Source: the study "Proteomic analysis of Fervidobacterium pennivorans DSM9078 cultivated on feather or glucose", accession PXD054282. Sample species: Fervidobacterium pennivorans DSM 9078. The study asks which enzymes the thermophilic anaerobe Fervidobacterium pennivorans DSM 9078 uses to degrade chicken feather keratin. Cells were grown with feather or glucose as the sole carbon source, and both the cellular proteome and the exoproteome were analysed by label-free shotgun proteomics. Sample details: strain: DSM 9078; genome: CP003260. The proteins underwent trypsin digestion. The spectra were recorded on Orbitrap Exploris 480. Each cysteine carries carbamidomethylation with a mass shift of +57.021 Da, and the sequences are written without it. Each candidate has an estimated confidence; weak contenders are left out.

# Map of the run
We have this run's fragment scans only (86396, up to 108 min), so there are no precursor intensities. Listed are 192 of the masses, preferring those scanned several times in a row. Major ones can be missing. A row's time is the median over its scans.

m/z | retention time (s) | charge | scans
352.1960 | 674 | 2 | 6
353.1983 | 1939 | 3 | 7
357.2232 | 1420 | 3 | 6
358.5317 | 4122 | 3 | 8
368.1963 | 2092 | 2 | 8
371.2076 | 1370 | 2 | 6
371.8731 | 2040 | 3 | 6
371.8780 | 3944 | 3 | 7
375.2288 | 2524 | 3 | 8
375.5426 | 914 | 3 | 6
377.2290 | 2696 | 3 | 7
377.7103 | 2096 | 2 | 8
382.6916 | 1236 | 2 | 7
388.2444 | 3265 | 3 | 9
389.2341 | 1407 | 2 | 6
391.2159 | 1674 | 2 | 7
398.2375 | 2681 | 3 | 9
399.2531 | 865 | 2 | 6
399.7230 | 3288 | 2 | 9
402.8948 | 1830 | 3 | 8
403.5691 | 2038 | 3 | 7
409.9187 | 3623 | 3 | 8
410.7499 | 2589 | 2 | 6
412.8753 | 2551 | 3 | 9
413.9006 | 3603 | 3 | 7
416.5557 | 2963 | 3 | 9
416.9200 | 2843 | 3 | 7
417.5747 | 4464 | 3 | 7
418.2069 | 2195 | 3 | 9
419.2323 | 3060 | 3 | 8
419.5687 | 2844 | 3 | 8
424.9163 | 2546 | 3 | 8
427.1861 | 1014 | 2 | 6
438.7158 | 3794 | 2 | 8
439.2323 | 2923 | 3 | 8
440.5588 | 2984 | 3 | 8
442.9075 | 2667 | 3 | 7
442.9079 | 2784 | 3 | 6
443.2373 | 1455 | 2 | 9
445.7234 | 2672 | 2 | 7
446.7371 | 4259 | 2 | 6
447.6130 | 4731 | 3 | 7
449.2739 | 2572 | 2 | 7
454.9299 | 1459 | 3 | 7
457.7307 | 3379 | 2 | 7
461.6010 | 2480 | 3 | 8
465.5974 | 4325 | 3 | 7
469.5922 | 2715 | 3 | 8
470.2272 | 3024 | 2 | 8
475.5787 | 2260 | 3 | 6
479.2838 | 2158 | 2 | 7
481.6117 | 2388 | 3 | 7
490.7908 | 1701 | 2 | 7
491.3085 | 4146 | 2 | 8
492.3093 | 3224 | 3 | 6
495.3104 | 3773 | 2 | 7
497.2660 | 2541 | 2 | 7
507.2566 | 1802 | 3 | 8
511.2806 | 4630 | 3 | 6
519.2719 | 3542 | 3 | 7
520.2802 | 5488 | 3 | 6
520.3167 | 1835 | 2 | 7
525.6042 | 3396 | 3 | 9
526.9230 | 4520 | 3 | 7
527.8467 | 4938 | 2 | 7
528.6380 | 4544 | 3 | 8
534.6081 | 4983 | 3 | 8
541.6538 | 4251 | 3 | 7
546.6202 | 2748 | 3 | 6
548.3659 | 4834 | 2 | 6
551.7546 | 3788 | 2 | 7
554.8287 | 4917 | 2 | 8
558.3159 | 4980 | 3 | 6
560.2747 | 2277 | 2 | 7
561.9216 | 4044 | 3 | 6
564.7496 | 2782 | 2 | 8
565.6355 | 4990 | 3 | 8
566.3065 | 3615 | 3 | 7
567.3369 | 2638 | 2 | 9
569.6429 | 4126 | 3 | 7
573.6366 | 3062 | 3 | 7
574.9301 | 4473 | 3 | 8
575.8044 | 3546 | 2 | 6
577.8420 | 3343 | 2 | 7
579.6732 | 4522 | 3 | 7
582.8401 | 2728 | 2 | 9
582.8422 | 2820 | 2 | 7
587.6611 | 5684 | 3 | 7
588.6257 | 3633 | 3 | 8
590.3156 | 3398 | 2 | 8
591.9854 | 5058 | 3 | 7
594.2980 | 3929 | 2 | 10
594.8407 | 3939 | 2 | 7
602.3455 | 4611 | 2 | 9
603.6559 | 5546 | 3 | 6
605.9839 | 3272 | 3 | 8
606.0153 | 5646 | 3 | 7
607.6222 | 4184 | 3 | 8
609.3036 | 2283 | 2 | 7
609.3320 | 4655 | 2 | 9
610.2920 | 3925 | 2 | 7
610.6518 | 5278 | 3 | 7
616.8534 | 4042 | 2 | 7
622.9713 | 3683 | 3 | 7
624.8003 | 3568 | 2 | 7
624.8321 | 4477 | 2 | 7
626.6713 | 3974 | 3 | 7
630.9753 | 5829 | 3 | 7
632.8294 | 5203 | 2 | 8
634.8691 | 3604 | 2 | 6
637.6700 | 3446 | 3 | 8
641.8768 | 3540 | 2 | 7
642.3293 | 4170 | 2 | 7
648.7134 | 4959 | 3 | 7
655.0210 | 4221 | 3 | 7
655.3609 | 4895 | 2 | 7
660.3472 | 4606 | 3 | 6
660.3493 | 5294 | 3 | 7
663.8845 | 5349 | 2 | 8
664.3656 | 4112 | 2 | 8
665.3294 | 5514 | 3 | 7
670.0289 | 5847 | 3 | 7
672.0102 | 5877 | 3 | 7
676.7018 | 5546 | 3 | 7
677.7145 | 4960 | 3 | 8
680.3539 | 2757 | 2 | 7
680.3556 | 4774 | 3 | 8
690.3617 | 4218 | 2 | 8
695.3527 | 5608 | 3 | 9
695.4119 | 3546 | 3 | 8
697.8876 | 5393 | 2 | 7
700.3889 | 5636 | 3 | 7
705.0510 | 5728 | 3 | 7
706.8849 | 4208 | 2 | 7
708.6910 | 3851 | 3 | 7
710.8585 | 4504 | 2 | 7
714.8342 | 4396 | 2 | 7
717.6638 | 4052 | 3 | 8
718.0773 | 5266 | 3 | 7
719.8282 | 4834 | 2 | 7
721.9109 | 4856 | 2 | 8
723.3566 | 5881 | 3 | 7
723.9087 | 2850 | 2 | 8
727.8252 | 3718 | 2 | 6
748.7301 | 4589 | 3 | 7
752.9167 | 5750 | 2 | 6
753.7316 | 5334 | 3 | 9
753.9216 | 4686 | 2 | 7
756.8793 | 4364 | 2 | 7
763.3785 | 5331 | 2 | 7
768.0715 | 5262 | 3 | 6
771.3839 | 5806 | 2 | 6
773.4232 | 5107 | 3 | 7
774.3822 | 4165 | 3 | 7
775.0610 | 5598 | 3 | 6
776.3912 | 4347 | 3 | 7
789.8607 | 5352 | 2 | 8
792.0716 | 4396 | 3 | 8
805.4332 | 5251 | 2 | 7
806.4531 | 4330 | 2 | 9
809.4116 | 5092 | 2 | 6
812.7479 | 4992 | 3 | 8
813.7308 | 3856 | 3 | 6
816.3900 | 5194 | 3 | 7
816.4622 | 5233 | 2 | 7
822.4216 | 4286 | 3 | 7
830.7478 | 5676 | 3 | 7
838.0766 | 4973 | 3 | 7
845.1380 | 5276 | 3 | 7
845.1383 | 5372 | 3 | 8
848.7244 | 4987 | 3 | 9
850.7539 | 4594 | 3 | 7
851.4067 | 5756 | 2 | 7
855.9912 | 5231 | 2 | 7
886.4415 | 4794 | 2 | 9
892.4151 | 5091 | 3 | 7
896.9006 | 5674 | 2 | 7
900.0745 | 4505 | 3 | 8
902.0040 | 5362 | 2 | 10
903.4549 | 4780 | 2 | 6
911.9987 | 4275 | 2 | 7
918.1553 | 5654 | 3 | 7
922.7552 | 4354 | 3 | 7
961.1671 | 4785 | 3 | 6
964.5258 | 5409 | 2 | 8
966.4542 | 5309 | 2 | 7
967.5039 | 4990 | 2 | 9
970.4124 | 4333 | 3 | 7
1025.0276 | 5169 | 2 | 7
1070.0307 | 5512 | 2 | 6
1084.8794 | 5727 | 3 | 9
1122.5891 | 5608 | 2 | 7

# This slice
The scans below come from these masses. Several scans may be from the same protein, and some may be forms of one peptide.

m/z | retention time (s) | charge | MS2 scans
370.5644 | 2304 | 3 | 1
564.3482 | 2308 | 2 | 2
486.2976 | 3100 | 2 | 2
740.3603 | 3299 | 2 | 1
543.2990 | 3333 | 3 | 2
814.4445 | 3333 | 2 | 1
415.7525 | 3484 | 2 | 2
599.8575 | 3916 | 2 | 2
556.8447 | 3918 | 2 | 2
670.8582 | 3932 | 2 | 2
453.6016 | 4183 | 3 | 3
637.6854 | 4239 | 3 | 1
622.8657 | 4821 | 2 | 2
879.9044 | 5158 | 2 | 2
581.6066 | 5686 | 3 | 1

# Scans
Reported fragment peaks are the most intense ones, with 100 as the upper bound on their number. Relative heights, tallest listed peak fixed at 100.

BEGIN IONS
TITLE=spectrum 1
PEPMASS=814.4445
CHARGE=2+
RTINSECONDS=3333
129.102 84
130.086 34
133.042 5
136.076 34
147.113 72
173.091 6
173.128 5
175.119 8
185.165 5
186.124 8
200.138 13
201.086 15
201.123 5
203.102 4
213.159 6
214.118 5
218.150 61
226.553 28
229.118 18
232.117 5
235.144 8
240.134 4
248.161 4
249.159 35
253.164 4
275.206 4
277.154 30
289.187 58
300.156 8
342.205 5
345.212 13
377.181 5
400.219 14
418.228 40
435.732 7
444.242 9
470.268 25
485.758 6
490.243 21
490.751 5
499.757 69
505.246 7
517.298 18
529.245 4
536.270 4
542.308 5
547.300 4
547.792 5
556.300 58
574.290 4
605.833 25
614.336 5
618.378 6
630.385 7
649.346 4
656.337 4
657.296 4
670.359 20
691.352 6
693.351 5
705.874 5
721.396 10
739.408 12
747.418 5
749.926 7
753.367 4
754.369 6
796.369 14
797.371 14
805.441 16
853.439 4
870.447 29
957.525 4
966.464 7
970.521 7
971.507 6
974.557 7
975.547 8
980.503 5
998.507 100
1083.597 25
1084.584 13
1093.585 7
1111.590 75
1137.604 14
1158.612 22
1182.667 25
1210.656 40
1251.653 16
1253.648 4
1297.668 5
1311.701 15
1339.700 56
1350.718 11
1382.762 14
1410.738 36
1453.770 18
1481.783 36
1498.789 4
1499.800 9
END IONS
Marked peaks:
y1-H2O	129.10
y1-NH3	130.09
y1	147.11
a2	173.09
int. IV-CO	185.17
y2-H2O	200.14
b2	201.09
y2-NH3	201.12
int. IV	213.16
y2	218.15
int. VE	229.12
y3	289.19
int. VEA	300.16
int. IVE	342.21
y4-H2O	400.22
y4	418.23
b8²⁺	435.73
b4	470.27
b9-H2O²⁺	490.75
b9²⁺	499.76
y5	517.30
int. PTAMQ	529.25
b10²⁺	556.30
b11²⁺	605.83
y6	630.39
y12-NH3²⁺	649.35
b12²⁺	670.36
b13²⁺	705.87
b7-H2O	721.40
b7	739.41
y14²⁺	749.93
p-H2O²⁺	805.44
b8	870.45
b9-H2O	980.50
b9	998.51
a10	1083.60
b10-H2O	1093.59
b10	1111.59
y11	1158.61
a11	1182.67
b11	1210.66
a12	1311.70
b12	1339.70
b13	1410.74
b14	1481.78
Matches: {"EAIRPTAMQIVEAAK": "high, 99%"}
From: Cell shape-determining protein MreB (mreB, H9U9P1)

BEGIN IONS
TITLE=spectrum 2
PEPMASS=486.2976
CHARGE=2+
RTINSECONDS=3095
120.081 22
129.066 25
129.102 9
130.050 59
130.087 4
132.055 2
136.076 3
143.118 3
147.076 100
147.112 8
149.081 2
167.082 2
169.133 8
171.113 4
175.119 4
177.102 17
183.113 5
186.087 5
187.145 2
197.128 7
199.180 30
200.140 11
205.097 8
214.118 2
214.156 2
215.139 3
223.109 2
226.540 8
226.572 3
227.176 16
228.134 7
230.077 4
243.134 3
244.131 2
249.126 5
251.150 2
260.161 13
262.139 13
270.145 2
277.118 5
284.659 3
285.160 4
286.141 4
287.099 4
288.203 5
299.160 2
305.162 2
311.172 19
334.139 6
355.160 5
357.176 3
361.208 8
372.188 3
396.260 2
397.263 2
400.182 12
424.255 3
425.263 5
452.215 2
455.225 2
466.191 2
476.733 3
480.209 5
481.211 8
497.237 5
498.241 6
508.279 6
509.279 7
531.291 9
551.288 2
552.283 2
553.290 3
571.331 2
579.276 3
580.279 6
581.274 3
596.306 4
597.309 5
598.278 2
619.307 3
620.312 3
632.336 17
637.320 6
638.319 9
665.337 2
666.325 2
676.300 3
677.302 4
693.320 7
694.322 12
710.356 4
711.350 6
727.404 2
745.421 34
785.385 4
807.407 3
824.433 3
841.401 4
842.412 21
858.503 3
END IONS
Marked peaks:
y1	175.12
a2	199.18
b2	227.18
y2	288.20
y5	531.29
y6	632.34
y7-H2O	727.40
y7	745.42
y8	858.50
Matches: {"LILTGGEIR": "high, 99%"}
From: Cell shape-determining protein MreB (mreB, H9U9P1)
Looks chimeric with: GAGFEFVDK (2+, m/z 485.24): b2 129.07, y1 147.11, b3 186.09, y2 262.14, y3 361.21, y4 508.28, y5 637.32

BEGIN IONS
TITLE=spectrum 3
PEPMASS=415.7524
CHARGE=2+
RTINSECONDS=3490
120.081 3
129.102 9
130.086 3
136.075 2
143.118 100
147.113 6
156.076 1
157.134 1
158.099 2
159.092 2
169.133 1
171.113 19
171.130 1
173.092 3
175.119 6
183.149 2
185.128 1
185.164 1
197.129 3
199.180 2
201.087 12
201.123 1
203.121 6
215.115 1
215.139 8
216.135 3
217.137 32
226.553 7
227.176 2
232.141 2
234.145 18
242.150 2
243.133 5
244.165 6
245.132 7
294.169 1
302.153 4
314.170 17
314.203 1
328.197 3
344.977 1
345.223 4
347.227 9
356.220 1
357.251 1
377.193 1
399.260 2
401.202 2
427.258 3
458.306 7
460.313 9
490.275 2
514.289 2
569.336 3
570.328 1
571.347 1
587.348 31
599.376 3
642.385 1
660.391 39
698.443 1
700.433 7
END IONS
Marked peaks:
y1-H2O	129.10
y1-NH3	130.09
a2	143.12
y1	147.11
int. IA-CO	157.13
b2	171.11
int. AE-CO	173.09
int. IA	185.13
int. LL-CO	199.18
int. AE	201.09
int. LS	201.12
int. EL-CO	215.14
y2-H2O	216.14
int. LL	227.18
y2	234.15
b3	242.15
int. EL	243.13
int. IAE	314.17
y3	347.23
int. ELL	356.22
int. IAEL	427.26
y4	460.31
y5-H2O	571.35
y6-H2O	642.39
y6	660.39
Matches: {"GIAELLSK": "high, 99%"}
From: Cell shape-determining protein MreB (mreB, H9U9P1)
Looks chimeric with: MIEILGR (2+, m/z 416.24): y1 175.12, y2 232.14, b2 245.13, y3 345.22, y4 458.31, y5 587.35, y6 700.43

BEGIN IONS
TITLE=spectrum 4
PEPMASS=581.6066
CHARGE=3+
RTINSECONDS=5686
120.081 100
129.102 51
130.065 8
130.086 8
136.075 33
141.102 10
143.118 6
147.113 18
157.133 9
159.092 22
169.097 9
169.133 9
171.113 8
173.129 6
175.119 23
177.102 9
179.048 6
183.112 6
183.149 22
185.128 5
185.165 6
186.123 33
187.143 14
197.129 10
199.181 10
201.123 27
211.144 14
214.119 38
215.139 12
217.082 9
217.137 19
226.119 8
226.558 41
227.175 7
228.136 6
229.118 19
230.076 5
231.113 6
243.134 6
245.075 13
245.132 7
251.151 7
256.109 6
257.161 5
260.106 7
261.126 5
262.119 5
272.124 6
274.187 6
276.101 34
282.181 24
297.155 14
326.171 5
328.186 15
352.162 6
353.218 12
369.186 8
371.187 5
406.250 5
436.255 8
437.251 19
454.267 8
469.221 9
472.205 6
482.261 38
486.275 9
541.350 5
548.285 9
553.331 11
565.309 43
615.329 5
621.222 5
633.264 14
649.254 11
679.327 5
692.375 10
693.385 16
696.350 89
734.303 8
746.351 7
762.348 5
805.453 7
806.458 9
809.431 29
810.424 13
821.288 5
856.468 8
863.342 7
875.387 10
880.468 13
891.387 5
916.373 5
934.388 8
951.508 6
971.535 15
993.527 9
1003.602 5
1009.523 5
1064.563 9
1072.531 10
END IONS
Marked peaks:
imm F	120.08
imm Y	136.08
a2	143.12
b2	171.11
y1	175.12
b3	228.14
int. GGD	230.08
y2-NH3	257.16
y2	274.19
y3	437.25
b5	472.21
y4-NH3	548.29
y4	565.31
y5-NH3	679.33
y5	696.35
b7	734.30
y6	809.43
b8	863.34
y7	880.47
b9-H2O	916.37
b9	934.39
y8	1009.52
Matches: {"IGGDEFDEAIMQYVR": "high, 99%"}
From: Cell shape-determining protein MreB (mreB, H9U9P1)

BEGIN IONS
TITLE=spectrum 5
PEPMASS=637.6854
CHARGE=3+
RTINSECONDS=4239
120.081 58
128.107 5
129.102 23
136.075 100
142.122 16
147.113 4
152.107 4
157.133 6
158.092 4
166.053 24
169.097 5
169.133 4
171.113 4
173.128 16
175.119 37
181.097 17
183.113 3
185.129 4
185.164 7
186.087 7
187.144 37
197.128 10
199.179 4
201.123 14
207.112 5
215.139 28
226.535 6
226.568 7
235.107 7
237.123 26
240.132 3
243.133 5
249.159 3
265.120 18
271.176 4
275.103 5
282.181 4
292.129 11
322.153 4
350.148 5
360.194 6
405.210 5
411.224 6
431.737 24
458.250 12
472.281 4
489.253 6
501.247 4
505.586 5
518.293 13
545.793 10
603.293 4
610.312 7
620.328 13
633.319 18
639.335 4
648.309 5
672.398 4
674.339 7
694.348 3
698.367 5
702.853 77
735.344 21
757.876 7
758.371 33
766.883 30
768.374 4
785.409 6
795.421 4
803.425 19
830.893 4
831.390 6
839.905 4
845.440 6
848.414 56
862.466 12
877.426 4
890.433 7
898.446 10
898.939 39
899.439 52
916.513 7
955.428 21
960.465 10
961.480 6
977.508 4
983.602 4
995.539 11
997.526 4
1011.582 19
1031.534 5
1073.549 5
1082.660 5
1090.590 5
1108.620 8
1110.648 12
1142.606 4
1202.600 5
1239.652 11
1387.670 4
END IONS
Marked peaks:
y1-NH3	158.09
a2	173.13
y1	175.12
b2-H2O	183.11
b2	201.12
y3	405.21
y4	518.29
y11²⁺	620.33
y5	633.32
b6	672.40
y7-H2O	785.41
y7	803.43
y8	916.51
b9	995.54
b10	1108.62
y10	1142.61
y11	1239.65
Matches: {"VTLEKTPPELVADITER": "high, 99%"}
From: Cell shape-determining protein MreB (mreB, H9U9P1)
Looks chimeric with: GDFGYSFYYR (2+, m/z 637.78): y3 501.25, y4 648.31, y5 735.34, y7 955.43

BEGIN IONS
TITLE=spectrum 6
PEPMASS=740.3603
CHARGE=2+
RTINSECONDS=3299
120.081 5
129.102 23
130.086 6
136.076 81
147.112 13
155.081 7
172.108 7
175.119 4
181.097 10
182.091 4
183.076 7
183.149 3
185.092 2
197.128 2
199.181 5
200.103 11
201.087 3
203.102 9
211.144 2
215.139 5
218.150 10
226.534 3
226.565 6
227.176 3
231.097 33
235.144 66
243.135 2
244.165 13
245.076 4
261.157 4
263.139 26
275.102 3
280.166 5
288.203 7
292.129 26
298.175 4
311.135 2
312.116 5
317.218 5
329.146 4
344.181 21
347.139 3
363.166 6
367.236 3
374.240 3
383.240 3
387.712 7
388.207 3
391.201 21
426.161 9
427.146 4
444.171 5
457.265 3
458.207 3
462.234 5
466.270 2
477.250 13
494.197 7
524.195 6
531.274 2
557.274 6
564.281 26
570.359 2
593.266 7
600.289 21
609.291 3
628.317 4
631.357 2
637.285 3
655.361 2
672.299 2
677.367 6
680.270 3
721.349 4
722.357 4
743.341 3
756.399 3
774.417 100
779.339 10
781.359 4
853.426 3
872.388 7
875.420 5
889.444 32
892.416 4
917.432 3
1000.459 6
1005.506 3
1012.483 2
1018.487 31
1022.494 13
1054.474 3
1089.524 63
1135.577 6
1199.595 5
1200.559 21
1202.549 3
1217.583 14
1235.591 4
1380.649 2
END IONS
Marked peaks:
y1-H2O	129.10
y1-NH3	130.09
imm Y	136.08
y1	147.11
int. QA-CO	172.11
int. AE-H2O	183.08
int. PL-CO	183.15
int. QA	200.10
int. AE	201.09
int. PL	211.14
y2	218.15
a2	235.14
int. ED	245.08
b2	263.14
int. PLS-H2O	280.17
int. YQ	292.13
int. PLS	298.18
int. QAE-H2O	311.14
y3	317.22
int. QAE	329.15
int. SCV	347.14
int. YQA	363.17
y7²⁺	387.71
b3	391.20
int. QAED	444.17
int. PLSC	458.21
b4	462.23
y4	477.25
int. PLSCV	557.27
y5	564.28
y11-H2O²⁺	600.29
y11²⁺	609.29
y6	677.37
y7	774.42
y8	889.44
y9	1018.49
y10	1089.52
y11-NH3	1200.56
y11	1217.58
y12	1380.65
Matches: {"VYQAEDPLSCVAK": "high, 99%"}
From: Cell shape-determining protein MreB (mreB, H9U9P1)

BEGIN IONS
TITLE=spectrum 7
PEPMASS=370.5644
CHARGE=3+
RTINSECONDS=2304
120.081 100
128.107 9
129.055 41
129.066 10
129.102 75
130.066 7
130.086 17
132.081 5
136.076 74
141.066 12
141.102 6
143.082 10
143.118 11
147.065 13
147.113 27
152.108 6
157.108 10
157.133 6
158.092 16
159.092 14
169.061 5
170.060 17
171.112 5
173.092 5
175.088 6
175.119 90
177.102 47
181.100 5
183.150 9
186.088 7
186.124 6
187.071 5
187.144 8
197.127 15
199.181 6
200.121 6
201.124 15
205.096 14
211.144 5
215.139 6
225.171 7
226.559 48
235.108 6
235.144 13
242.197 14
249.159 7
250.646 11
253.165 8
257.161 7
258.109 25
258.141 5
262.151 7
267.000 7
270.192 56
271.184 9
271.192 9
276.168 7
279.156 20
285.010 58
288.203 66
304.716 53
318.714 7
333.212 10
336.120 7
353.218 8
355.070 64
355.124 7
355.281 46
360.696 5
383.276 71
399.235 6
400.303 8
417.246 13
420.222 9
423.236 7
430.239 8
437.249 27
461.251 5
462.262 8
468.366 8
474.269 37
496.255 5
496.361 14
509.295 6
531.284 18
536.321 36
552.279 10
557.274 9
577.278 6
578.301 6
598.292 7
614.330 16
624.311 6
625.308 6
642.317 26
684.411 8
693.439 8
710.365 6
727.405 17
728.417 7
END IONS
Relative to scan 2, the neutral mass is about 138.09 Da heavier. The peaks in common include that scan's y1, y2 and y5.
Marked peaks:
y1-H2O	157.11
y1-NH3	158.09
y1	175.12
y3-H2O²⁺	200.12
a2	242.20
b2-NH3	253.17
b2	270.19
y2	288.20
b6²⁺	318.71
a3	355.28
b3	383.28
y3-H2O	399.24
y3	417.25
a4	468.37
y4	474.27
b4	496.36
y5	531.28
y6	614.33
b7	693.44
y7	727.41
Matches: {"RLILT(-18.01)GGEIR": "fairly high, 90%"}
From: Cell shape-determining protein MreB (mreB, H9U9P1)

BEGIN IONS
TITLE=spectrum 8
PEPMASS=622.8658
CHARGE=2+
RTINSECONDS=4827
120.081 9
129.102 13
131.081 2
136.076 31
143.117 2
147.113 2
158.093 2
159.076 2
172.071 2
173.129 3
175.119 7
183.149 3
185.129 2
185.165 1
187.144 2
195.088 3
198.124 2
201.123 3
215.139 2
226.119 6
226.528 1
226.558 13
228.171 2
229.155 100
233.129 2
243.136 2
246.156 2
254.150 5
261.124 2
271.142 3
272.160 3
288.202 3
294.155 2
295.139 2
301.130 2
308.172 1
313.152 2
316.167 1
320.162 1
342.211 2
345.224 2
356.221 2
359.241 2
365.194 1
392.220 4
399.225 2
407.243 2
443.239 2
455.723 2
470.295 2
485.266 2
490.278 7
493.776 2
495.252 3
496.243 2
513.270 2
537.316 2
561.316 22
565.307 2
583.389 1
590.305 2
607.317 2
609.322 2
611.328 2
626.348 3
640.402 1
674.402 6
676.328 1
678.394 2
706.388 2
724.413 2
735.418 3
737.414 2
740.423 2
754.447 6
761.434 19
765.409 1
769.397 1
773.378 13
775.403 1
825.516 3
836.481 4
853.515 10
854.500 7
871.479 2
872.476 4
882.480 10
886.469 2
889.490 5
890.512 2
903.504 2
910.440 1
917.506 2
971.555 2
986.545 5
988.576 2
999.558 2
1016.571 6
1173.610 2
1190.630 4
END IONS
Marked peaks:
imm Y	136.08
b2	228.17
y2	229.16
int. GNV	271.14
int. IEI	356.22
y3	392.22
b4	470.30
b5	583.39
b6	640.40
b7-NH3	737.41
b7	754.45
a8	825.52
b8-NH3	836.48
b8	853.52
y8-H2O	886.47
b9-NH3	999.56
b9	1016.57
Matches: {"VKIEIGNVYPL": "high, 99%"}
From: Cell shape-determining protein MreB (mreB, H9U9P1)

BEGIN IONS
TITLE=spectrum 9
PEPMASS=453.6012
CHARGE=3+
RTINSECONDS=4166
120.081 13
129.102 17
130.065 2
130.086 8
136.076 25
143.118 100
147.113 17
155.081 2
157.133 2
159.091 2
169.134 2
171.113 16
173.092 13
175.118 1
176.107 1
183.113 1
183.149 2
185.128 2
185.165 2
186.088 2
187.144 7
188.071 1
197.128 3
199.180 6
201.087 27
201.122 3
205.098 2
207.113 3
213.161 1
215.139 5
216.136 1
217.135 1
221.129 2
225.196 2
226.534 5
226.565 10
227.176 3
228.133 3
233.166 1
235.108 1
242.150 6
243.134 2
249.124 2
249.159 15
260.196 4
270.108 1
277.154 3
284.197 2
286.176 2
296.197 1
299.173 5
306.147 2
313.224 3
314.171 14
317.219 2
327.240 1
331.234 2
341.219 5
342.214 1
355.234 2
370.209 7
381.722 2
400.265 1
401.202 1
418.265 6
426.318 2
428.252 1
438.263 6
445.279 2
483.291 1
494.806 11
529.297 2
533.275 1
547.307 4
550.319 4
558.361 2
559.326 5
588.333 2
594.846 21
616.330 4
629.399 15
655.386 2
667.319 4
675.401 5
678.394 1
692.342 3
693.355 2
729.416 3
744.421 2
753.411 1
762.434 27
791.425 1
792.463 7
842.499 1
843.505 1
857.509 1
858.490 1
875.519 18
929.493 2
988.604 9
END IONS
Relative to scan 3, the neutral mass is about 528.29 Da heavier. Shared peaks include that scan's b2, b3 and y1. Shifted by that mass: that scan's y2 to 762.43 (y7 here), y3 to 875.52 (y8 here), y4 to 988.60 (y9 here).
Marked peaks:
y1-H2O	129.10
y1-NH3	130.09
a2	143.12
y1	147.11
int. IA-CO	157.13
b2	171.11
int. AE-CO	173.09
int. IA	185.13
int. LL-CO	199.18
int. AE	201.09
y4-NH3²⁺	201.12
int. EL-CO	215.14
int. SK	216.14
int. LL	227.18
b3	242.15
int. EL	243.13
y2	260.20
int. IAE	314.17
y3	317.22
y7²⁺	381.72
int. ETGI	401.20
y4	418.27
y8²⁺	438.26
y9²⁺	494.81
y5-H2O	529.30
y5	547.31
y10-H2O²⁺	550.32
y10²⁺	559.33
y11²⁺	594.85
y6	675.40
y7-H2O	744.42
y7	762.43
y8-H2O	857.51
y8-NH3	858.49
y8	875.52
y9	988.60
Matches: {"GIAELLSKETGIK": "high, 99%"}
From: Cell shape-determining protein MreB (mreB, H9U9P1)

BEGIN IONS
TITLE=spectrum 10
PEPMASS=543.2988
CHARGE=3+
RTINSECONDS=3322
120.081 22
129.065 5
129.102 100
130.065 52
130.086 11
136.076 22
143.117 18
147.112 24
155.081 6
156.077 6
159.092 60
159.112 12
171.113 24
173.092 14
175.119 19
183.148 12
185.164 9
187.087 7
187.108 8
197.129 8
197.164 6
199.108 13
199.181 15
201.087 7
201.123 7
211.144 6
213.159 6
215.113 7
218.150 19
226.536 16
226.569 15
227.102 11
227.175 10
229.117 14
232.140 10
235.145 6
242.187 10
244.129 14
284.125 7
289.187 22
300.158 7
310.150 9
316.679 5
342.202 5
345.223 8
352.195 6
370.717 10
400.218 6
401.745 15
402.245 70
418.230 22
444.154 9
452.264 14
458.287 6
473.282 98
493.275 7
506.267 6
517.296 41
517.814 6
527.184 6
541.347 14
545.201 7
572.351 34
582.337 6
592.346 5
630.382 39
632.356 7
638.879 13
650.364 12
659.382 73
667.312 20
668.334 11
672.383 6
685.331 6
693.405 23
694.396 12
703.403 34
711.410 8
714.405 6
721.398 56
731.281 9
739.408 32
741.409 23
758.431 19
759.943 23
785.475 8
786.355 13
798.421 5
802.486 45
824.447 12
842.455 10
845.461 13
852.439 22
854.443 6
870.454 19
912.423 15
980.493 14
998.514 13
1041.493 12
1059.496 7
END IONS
Same neutral mass as scan 1, in a different charge state and at about the same time. The peaks in common include scan 1's b8, b9, y1, y2, y3, y4, y5 and y6.
Marked peaks:
y1-H2O	129.10
y1-NH3	130.09
y1	147.11
a2	173.09
b2	201.09
y2-NH3	201.12
y2	218.15
y3	289.19
int. VEA	300.16
int. IVE	342.20
y7-H2O²⁺	370.72
y4-H2O	400.22
y4	418.23
b4-H2O	452.26
y5	517.30
y6	630.38
b6-H2O	650.36
a7	711.41
y13²⁺	714.41
b7-H2O	721.40
b7	739.41
y7-NH3	741.41
y7	758.43
a8	842.46
b8-H2O	852.44
b8	870.45
b9-H2O	980.49
b9	998.51
Matches: {"EAIRPTAMQIVEAAK": "high, 99%"}
From: Cell shape-determining protein MreB (mreB, H9U9P1)
Looks chimeric with: KIPEGCTWSVAGIGR (3+, m/z 544.28): y1 175.12, y2 232.14, b2 242.19, y3 345.22, y4 402.25, y5 473.28, y6 572.35, y7 659.38, b6 685.33, y8 845.46, b9 1059.50

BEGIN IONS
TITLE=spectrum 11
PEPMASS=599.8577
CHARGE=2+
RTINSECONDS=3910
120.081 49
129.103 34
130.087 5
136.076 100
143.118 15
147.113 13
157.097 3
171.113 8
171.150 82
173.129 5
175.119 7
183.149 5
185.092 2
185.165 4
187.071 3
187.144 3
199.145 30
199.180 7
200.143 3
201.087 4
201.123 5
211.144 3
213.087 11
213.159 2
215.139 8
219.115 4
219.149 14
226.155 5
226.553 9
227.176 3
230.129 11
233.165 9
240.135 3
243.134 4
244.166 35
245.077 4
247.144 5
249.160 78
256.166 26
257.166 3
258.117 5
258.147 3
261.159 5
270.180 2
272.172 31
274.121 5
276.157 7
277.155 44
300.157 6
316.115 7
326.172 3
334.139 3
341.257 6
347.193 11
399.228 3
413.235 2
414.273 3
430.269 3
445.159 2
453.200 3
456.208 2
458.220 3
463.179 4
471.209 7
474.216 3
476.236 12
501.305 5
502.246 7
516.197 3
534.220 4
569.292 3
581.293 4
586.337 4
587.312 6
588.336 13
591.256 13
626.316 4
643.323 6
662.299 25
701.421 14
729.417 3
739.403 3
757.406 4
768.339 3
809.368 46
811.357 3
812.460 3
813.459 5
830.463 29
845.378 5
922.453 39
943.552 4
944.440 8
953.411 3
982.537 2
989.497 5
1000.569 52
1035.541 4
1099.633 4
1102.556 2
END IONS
Marked peaks:
y1-H2O	129.10
y1-NH3	130.09
y1	147.11
a2	171.15
b2	199.15
y2-H2O	226.16
int. SGL-H2O	240.14
y2	244.17
b3	256.17
int. SGL	258.15
int. VGI	270.18
int. GIE	300.16
int. VGIE	399.23
y4	414.27
y5	501.31
y6	588.34
y7	701.42
y8-H2O	812.46
y8	830.46
y9	943.55
y10	1000.57
y11	1099.63
Matches: {"VVGIELSSGLPK": "high, 99%"}
From: Cell shape-determining protein MreB (mreB, H9U9P1)

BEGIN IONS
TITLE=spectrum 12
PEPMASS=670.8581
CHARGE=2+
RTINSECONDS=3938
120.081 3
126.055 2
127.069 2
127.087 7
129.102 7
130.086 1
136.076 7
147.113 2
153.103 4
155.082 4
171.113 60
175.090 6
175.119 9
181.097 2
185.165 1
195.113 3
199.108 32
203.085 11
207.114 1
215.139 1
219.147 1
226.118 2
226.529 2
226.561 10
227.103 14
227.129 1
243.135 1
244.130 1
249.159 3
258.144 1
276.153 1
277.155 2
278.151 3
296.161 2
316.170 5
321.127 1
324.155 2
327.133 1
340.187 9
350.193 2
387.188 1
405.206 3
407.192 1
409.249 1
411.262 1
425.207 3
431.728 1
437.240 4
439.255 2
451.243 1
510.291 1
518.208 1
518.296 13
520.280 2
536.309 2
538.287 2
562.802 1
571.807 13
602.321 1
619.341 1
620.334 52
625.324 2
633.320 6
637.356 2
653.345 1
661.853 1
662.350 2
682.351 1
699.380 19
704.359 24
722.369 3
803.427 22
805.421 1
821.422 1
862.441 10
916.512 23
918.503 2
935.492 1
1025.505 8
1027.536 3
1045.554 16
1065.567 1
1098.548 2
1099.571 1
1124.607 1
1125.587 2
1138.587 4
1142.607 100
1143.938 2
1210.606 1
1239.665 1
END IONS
Against scan 5, the neutral mass is about 570.33 Da lighter. Recurring here: scan 5's y3, y4, y5, y7, y8, y10, y11 and y11²⁺. Shifted by that mass: that scan's b9 to 425.21 (b4 here), b10 to 538.29 (b5 here).
Marked peaks:
a2	171.11
y1	175.12
b2-H2O	181.10
int. PP	195.11
b2	199.11
int. IT	215.14
int. PE	227.10
int. EL	243.14
b3-H2O	278.15
b3	296.16
int. PPE	324.16
int. PEL	340.19
y3	405.21
b4-H2O	407.19
b4	425.21
int. PPEL	437.24
int. PELV	439.26
a5	510.29
y4	518.30
b5-H2O	520.28
int. PPELV	536.31
b5	538.29
y10-H2O²⁺	562.80
y10²⁺	571.81
b6-H2O	619.34
y11²⁺	620.33
int. PELVAD	625.32
y5	633.32
b6	637.36
p-H2O²⁺	661.85
p-NH3²⁺	662.35
y6	704.36
y7	803.43
y8	916.51
y9-H2O	1027.54
y9	1045.55
y10-NH3	1125.59
y10	1142.61
y11	1239.67
Matches: {"TPPELVADITER": "high, 99%"}
From: Cell shape-determining protein MreB (mreB, H9U9P1)
Looks chimeric with: AMLYYPQELGR (2+, m/z 670.83): b2 203.09, b3 316.17, y6 699.38, y7 862.44, y8 1025.51, y9 1138.59

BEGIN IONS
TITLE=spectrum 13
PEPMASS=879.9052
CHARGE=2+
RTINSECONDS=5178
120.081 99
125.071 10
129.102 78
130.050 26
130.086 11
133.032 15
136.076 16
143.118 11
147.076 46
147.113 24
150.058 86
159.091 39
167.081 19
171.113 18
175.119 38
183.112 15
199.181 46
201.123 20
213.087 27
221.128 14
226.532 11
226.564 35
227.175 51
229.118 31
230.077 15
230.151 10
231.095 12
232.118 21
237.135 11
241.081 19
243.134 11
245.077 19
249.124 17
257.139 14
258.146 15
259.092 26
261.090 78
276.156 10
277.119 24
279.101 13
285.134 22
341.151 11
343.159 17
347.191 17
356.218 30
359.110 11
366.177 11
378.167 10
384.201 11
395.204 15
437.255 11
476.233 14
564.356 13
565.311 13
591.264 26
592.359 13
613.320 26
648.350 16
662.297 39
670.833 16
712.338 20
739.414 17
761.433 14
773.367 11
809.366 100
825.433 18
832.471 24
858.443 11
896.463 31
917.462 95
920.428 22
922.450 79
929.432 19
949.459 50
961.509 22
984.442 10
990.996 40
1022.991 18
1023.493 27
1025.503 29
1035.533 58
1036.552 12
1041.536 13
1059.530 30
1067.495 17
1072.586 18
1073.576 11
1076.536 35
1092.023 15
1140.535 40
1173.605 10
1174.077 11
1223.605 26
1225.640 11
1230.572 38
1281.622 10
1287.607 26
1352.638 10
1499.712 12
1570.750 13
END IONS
Relative to scan 4, the neutral mass is about 16.00 Da heavier. The peaks in common include scan 4's b2, y1, y3 and y4. Shifted by that mass: that scan's y5 to 712.34, y6 to 825.43, y7 to 896.46, y8 to 1025.50.
Marked peaks:
imm F	120.08
imm Y	136.08
a2	143.12
b2	171.11
y1	175.12
b4	343.16
y3	437.26
y4	565.31
y5-CH4SO	648.35
y5	712.34
y6-CH4SO	761.43
y6	825.43
y7-CH4SO	832.47
y7	896.46
y8-CH4SO	961.51
y8	1025.50
y9-CH4SO	1076.54
y9	1140.54
y10-CH4SO	1223.61
y10	1287.61
y11-CH4SO	1352.64
Matches: {"IGGDEFDEAIM(+15.99)QYVR": "high, 99%"}
From: Cell shape-determining protein MreB (mreB, H9U9P1)

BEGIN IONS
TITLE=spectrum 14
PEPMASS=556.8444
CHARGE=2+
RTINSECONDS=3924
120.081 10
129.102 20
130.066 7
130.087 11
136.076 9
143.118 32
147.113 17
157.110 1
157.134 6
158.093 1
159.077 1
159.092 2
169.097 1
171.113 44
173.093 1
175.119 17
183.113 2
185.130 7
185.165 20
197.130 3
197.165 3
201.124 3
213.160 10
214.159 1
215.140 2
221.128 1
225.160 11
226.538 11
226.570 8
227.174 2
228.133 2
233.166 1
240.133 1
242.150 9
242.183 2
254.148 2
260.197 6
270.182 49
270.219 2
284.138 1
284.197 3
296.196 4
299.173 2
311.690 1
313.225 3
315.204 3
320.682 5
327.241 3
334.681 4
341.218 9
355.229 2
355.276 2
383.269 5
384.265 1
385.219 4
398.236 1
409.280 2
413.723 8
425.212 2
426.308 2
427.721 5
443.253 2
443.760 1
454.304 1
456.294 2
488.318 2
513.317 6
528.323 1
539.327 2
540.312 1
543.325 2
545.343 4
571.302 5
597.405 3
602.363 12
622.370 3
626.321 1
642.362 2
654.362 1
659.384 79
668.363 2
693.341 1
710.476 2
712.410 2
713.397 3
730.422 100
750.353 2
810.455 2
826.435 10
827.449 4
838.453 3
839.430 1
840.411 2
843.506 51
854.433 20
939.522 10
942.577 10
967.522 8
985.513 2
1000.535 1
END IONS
Marked peaks:
a2	143.12
y1-H2O	157.11
int. IA-CO	157.13
y1-NH3	158.09
b2	171.11
y1	175.12
int. SL-H2O	183.11
int. IA	185.13
int. IV-CO	185.17
int. SL	201.12
int. IV	213.16
int. LL	227.17
int. IAG	242.15
b3	270.18
int. VIA	284.20
int. IAGG	299.17
int. VIAG	341.22
b4	383.27
y3-NH3	384.27
a5	426.31
b5	454.30
y4	488.32
y5	545.34
y6	602.36
y7-NH3	642.36
y7	659.38
y8-NH3	713.40
y8	730.42
y9	843.51
y10	942.58
Matches: {"GIVIAGGGSLLR": "high, 99%"}
From: Cell shape-determining protein MreB (mreB, H9U9P1)

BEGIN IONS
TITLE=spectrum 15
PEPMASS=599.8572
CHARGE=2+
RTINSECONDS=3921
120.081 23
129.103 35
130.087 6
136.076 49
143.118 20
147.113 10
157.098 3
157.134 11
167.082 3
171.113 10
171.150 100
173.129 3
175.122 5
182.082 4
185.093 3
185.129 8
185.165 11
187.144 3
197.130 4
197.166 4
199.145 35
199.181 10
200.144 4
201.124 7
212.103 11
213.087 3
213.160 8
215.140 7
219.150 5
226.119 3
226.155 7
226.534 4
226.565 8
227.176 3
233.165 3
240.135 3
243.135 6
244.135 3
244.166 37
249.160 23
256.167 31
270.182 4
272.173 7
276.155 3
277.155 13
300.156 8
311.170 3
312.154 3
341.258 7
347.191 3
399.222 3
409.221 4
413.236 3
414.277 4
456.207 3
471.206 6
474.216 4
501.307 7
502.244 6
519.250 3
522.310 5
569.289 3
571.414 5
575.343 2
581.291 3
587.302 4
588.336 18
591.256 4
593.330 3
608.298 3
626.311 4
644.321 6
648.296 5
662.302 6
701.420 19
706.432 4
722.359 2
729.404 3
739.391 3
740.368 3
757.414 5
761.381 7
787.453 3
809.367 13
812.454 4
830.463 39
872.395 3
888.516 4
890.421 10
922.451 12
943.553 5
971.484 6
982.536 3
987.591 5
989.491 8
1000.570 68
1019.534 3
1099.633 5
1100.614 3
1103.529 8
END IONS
The same precursor as scan 11 and at about the same time. The peaks in common include that scan's y4, y5, y6, y7, y8, y9, y10 and y11.
Marked peaks:
y1-H2O	129.10
y1-NH3	130.09
int. GI-CO	143.12
y1	147.11
int. VG	157.10
int. GI	171.11
a2	171.15
int. LS-CO	173.13
b2	199.15
int. LS	201.12
int. IE-CO	215.14
y2-H2O	226.16
int. IE	243.14
y2	244.17
b3	256.17
int. VGI	270.18
int. GIE	300.16
int. VGIE	399.22
y4	414.28
y5	501.31
y6	588.34
y7	701.42
y8-H2O	812.45
y8	830.46
y9	943.55
y10	1000.57
y11	1099.63
Matches: {"VVGIELSSGLPK": "high, 99%"}
From: Cell shape-determining protein MreB (mreB, H9U9P1)

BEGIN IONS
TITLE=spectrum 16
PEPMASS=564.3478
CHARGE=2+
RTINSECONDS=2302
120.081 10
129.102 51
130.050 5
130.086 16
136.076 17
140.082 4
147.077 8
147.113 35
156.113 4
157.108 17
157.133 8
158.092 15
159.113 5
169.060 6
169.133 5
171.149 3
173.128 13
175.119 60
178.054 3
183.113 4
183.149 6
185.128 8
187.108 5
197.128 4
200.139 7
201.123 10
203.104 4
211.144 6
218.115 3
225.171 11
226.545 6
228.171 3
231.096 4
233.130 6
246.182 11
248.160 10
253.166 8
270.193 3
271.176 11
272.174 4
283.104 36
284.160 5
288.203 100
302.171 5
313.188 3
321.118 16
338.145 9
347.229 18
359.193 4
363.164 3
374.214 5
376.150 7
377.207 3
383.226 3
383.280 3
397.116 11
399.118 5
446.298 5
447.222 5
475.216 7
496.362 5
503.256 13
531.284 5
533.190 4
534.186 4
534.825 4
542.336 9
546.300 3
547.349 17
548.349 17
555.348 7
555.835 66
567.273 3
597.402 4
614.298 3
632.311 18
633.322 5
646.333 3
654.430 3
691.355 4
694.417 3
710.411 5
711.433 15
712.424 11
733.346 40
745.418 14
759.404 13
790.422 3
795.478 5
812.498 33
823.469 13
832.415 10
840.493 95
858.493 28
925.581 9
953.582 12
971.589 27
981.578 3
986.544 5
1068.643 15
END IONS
Relative to scan 7, the neutral mass is about 18.01 Da heavier. The peaks in common include scan 7's b2, b3, b4, y1, y2 and y5. Shifted by that mass: that scan's y7 to 745.42.
Marked peaks:
y1-H2O	157.11
y1-NH3	158.09
y1	175.12
b2-NH3	253.17
b2	270.19
y2-NH3	271.18
y2	288.20
b7-H2O²⁺	347.23
b3	383.28
b4	496.36
y5	531.28
p-H2O²⁺	555.35
p-NH3²⁺	555.84
b5	597.40
b6	654.43
b7-NH3	694.42
y7	745.42
a8	812.50
b8-NH3	823.47
b8	840.49
y8	858.49
a9	925.58
b9	953.58
y9	971.59
Matches: {"RLILTGGEIR": "high, 99%"}
From: Cell shape-determining protein MreB (mreB, H9U9P1)
Looks chimeric with: IAAKPYDVVTEEQAR (3+, m/z 563.96): b2 185.13, y3 374.21, y4 503.26, y6 733.35, b7 759.40, y7 832.42

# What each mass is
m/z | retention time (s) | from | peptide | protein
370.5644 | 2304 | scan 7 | RLILT(-18.01)GGEIR | mreB
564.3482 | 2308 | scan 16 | RLILTGGEIR | mreB
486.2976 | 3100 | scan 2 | LILTGGEIR | mreB
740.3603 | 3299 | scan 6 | VYQAEDPLSCVAK | mreB
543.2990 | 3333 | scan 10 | EAIRPTAMQIVEAAK | mreB
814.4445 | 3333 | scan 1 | EAIRPTAMQIVEAAK | mreB
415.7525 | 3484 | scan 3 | GIAELLSK | mreB
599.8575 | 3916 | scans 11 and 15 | VVGIELSSGLPK | mreB
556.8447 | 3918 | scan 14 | GIVIAGGGSLLR | mreB
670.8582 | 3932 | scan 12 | TPPELVADITER | mreB
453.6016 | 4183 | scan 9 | GIAELLSKETGIK | mreB
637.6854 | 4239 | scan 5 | VTLEKTPPELVADITER | mreB
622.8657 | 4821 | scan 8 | VKIEIGNVYPL | mreB
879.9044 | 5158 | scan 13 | IGGDEFDEAIM(+15.99)QYVR | mreB
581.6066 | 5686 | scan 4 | IGGDEFDEAIMQYVR | mreB

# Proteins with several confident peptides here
- Scans 1, 2, 3, 4, 5, 6, 7, 8, 9, 10, 11, 12, 13, 14, 15 and 16: 12 peptides of Cell shape-determining protein MreB (mreB, H9U9P1). These scans cover residues 178-192, 207-217 and 227-318 of its 337 residues.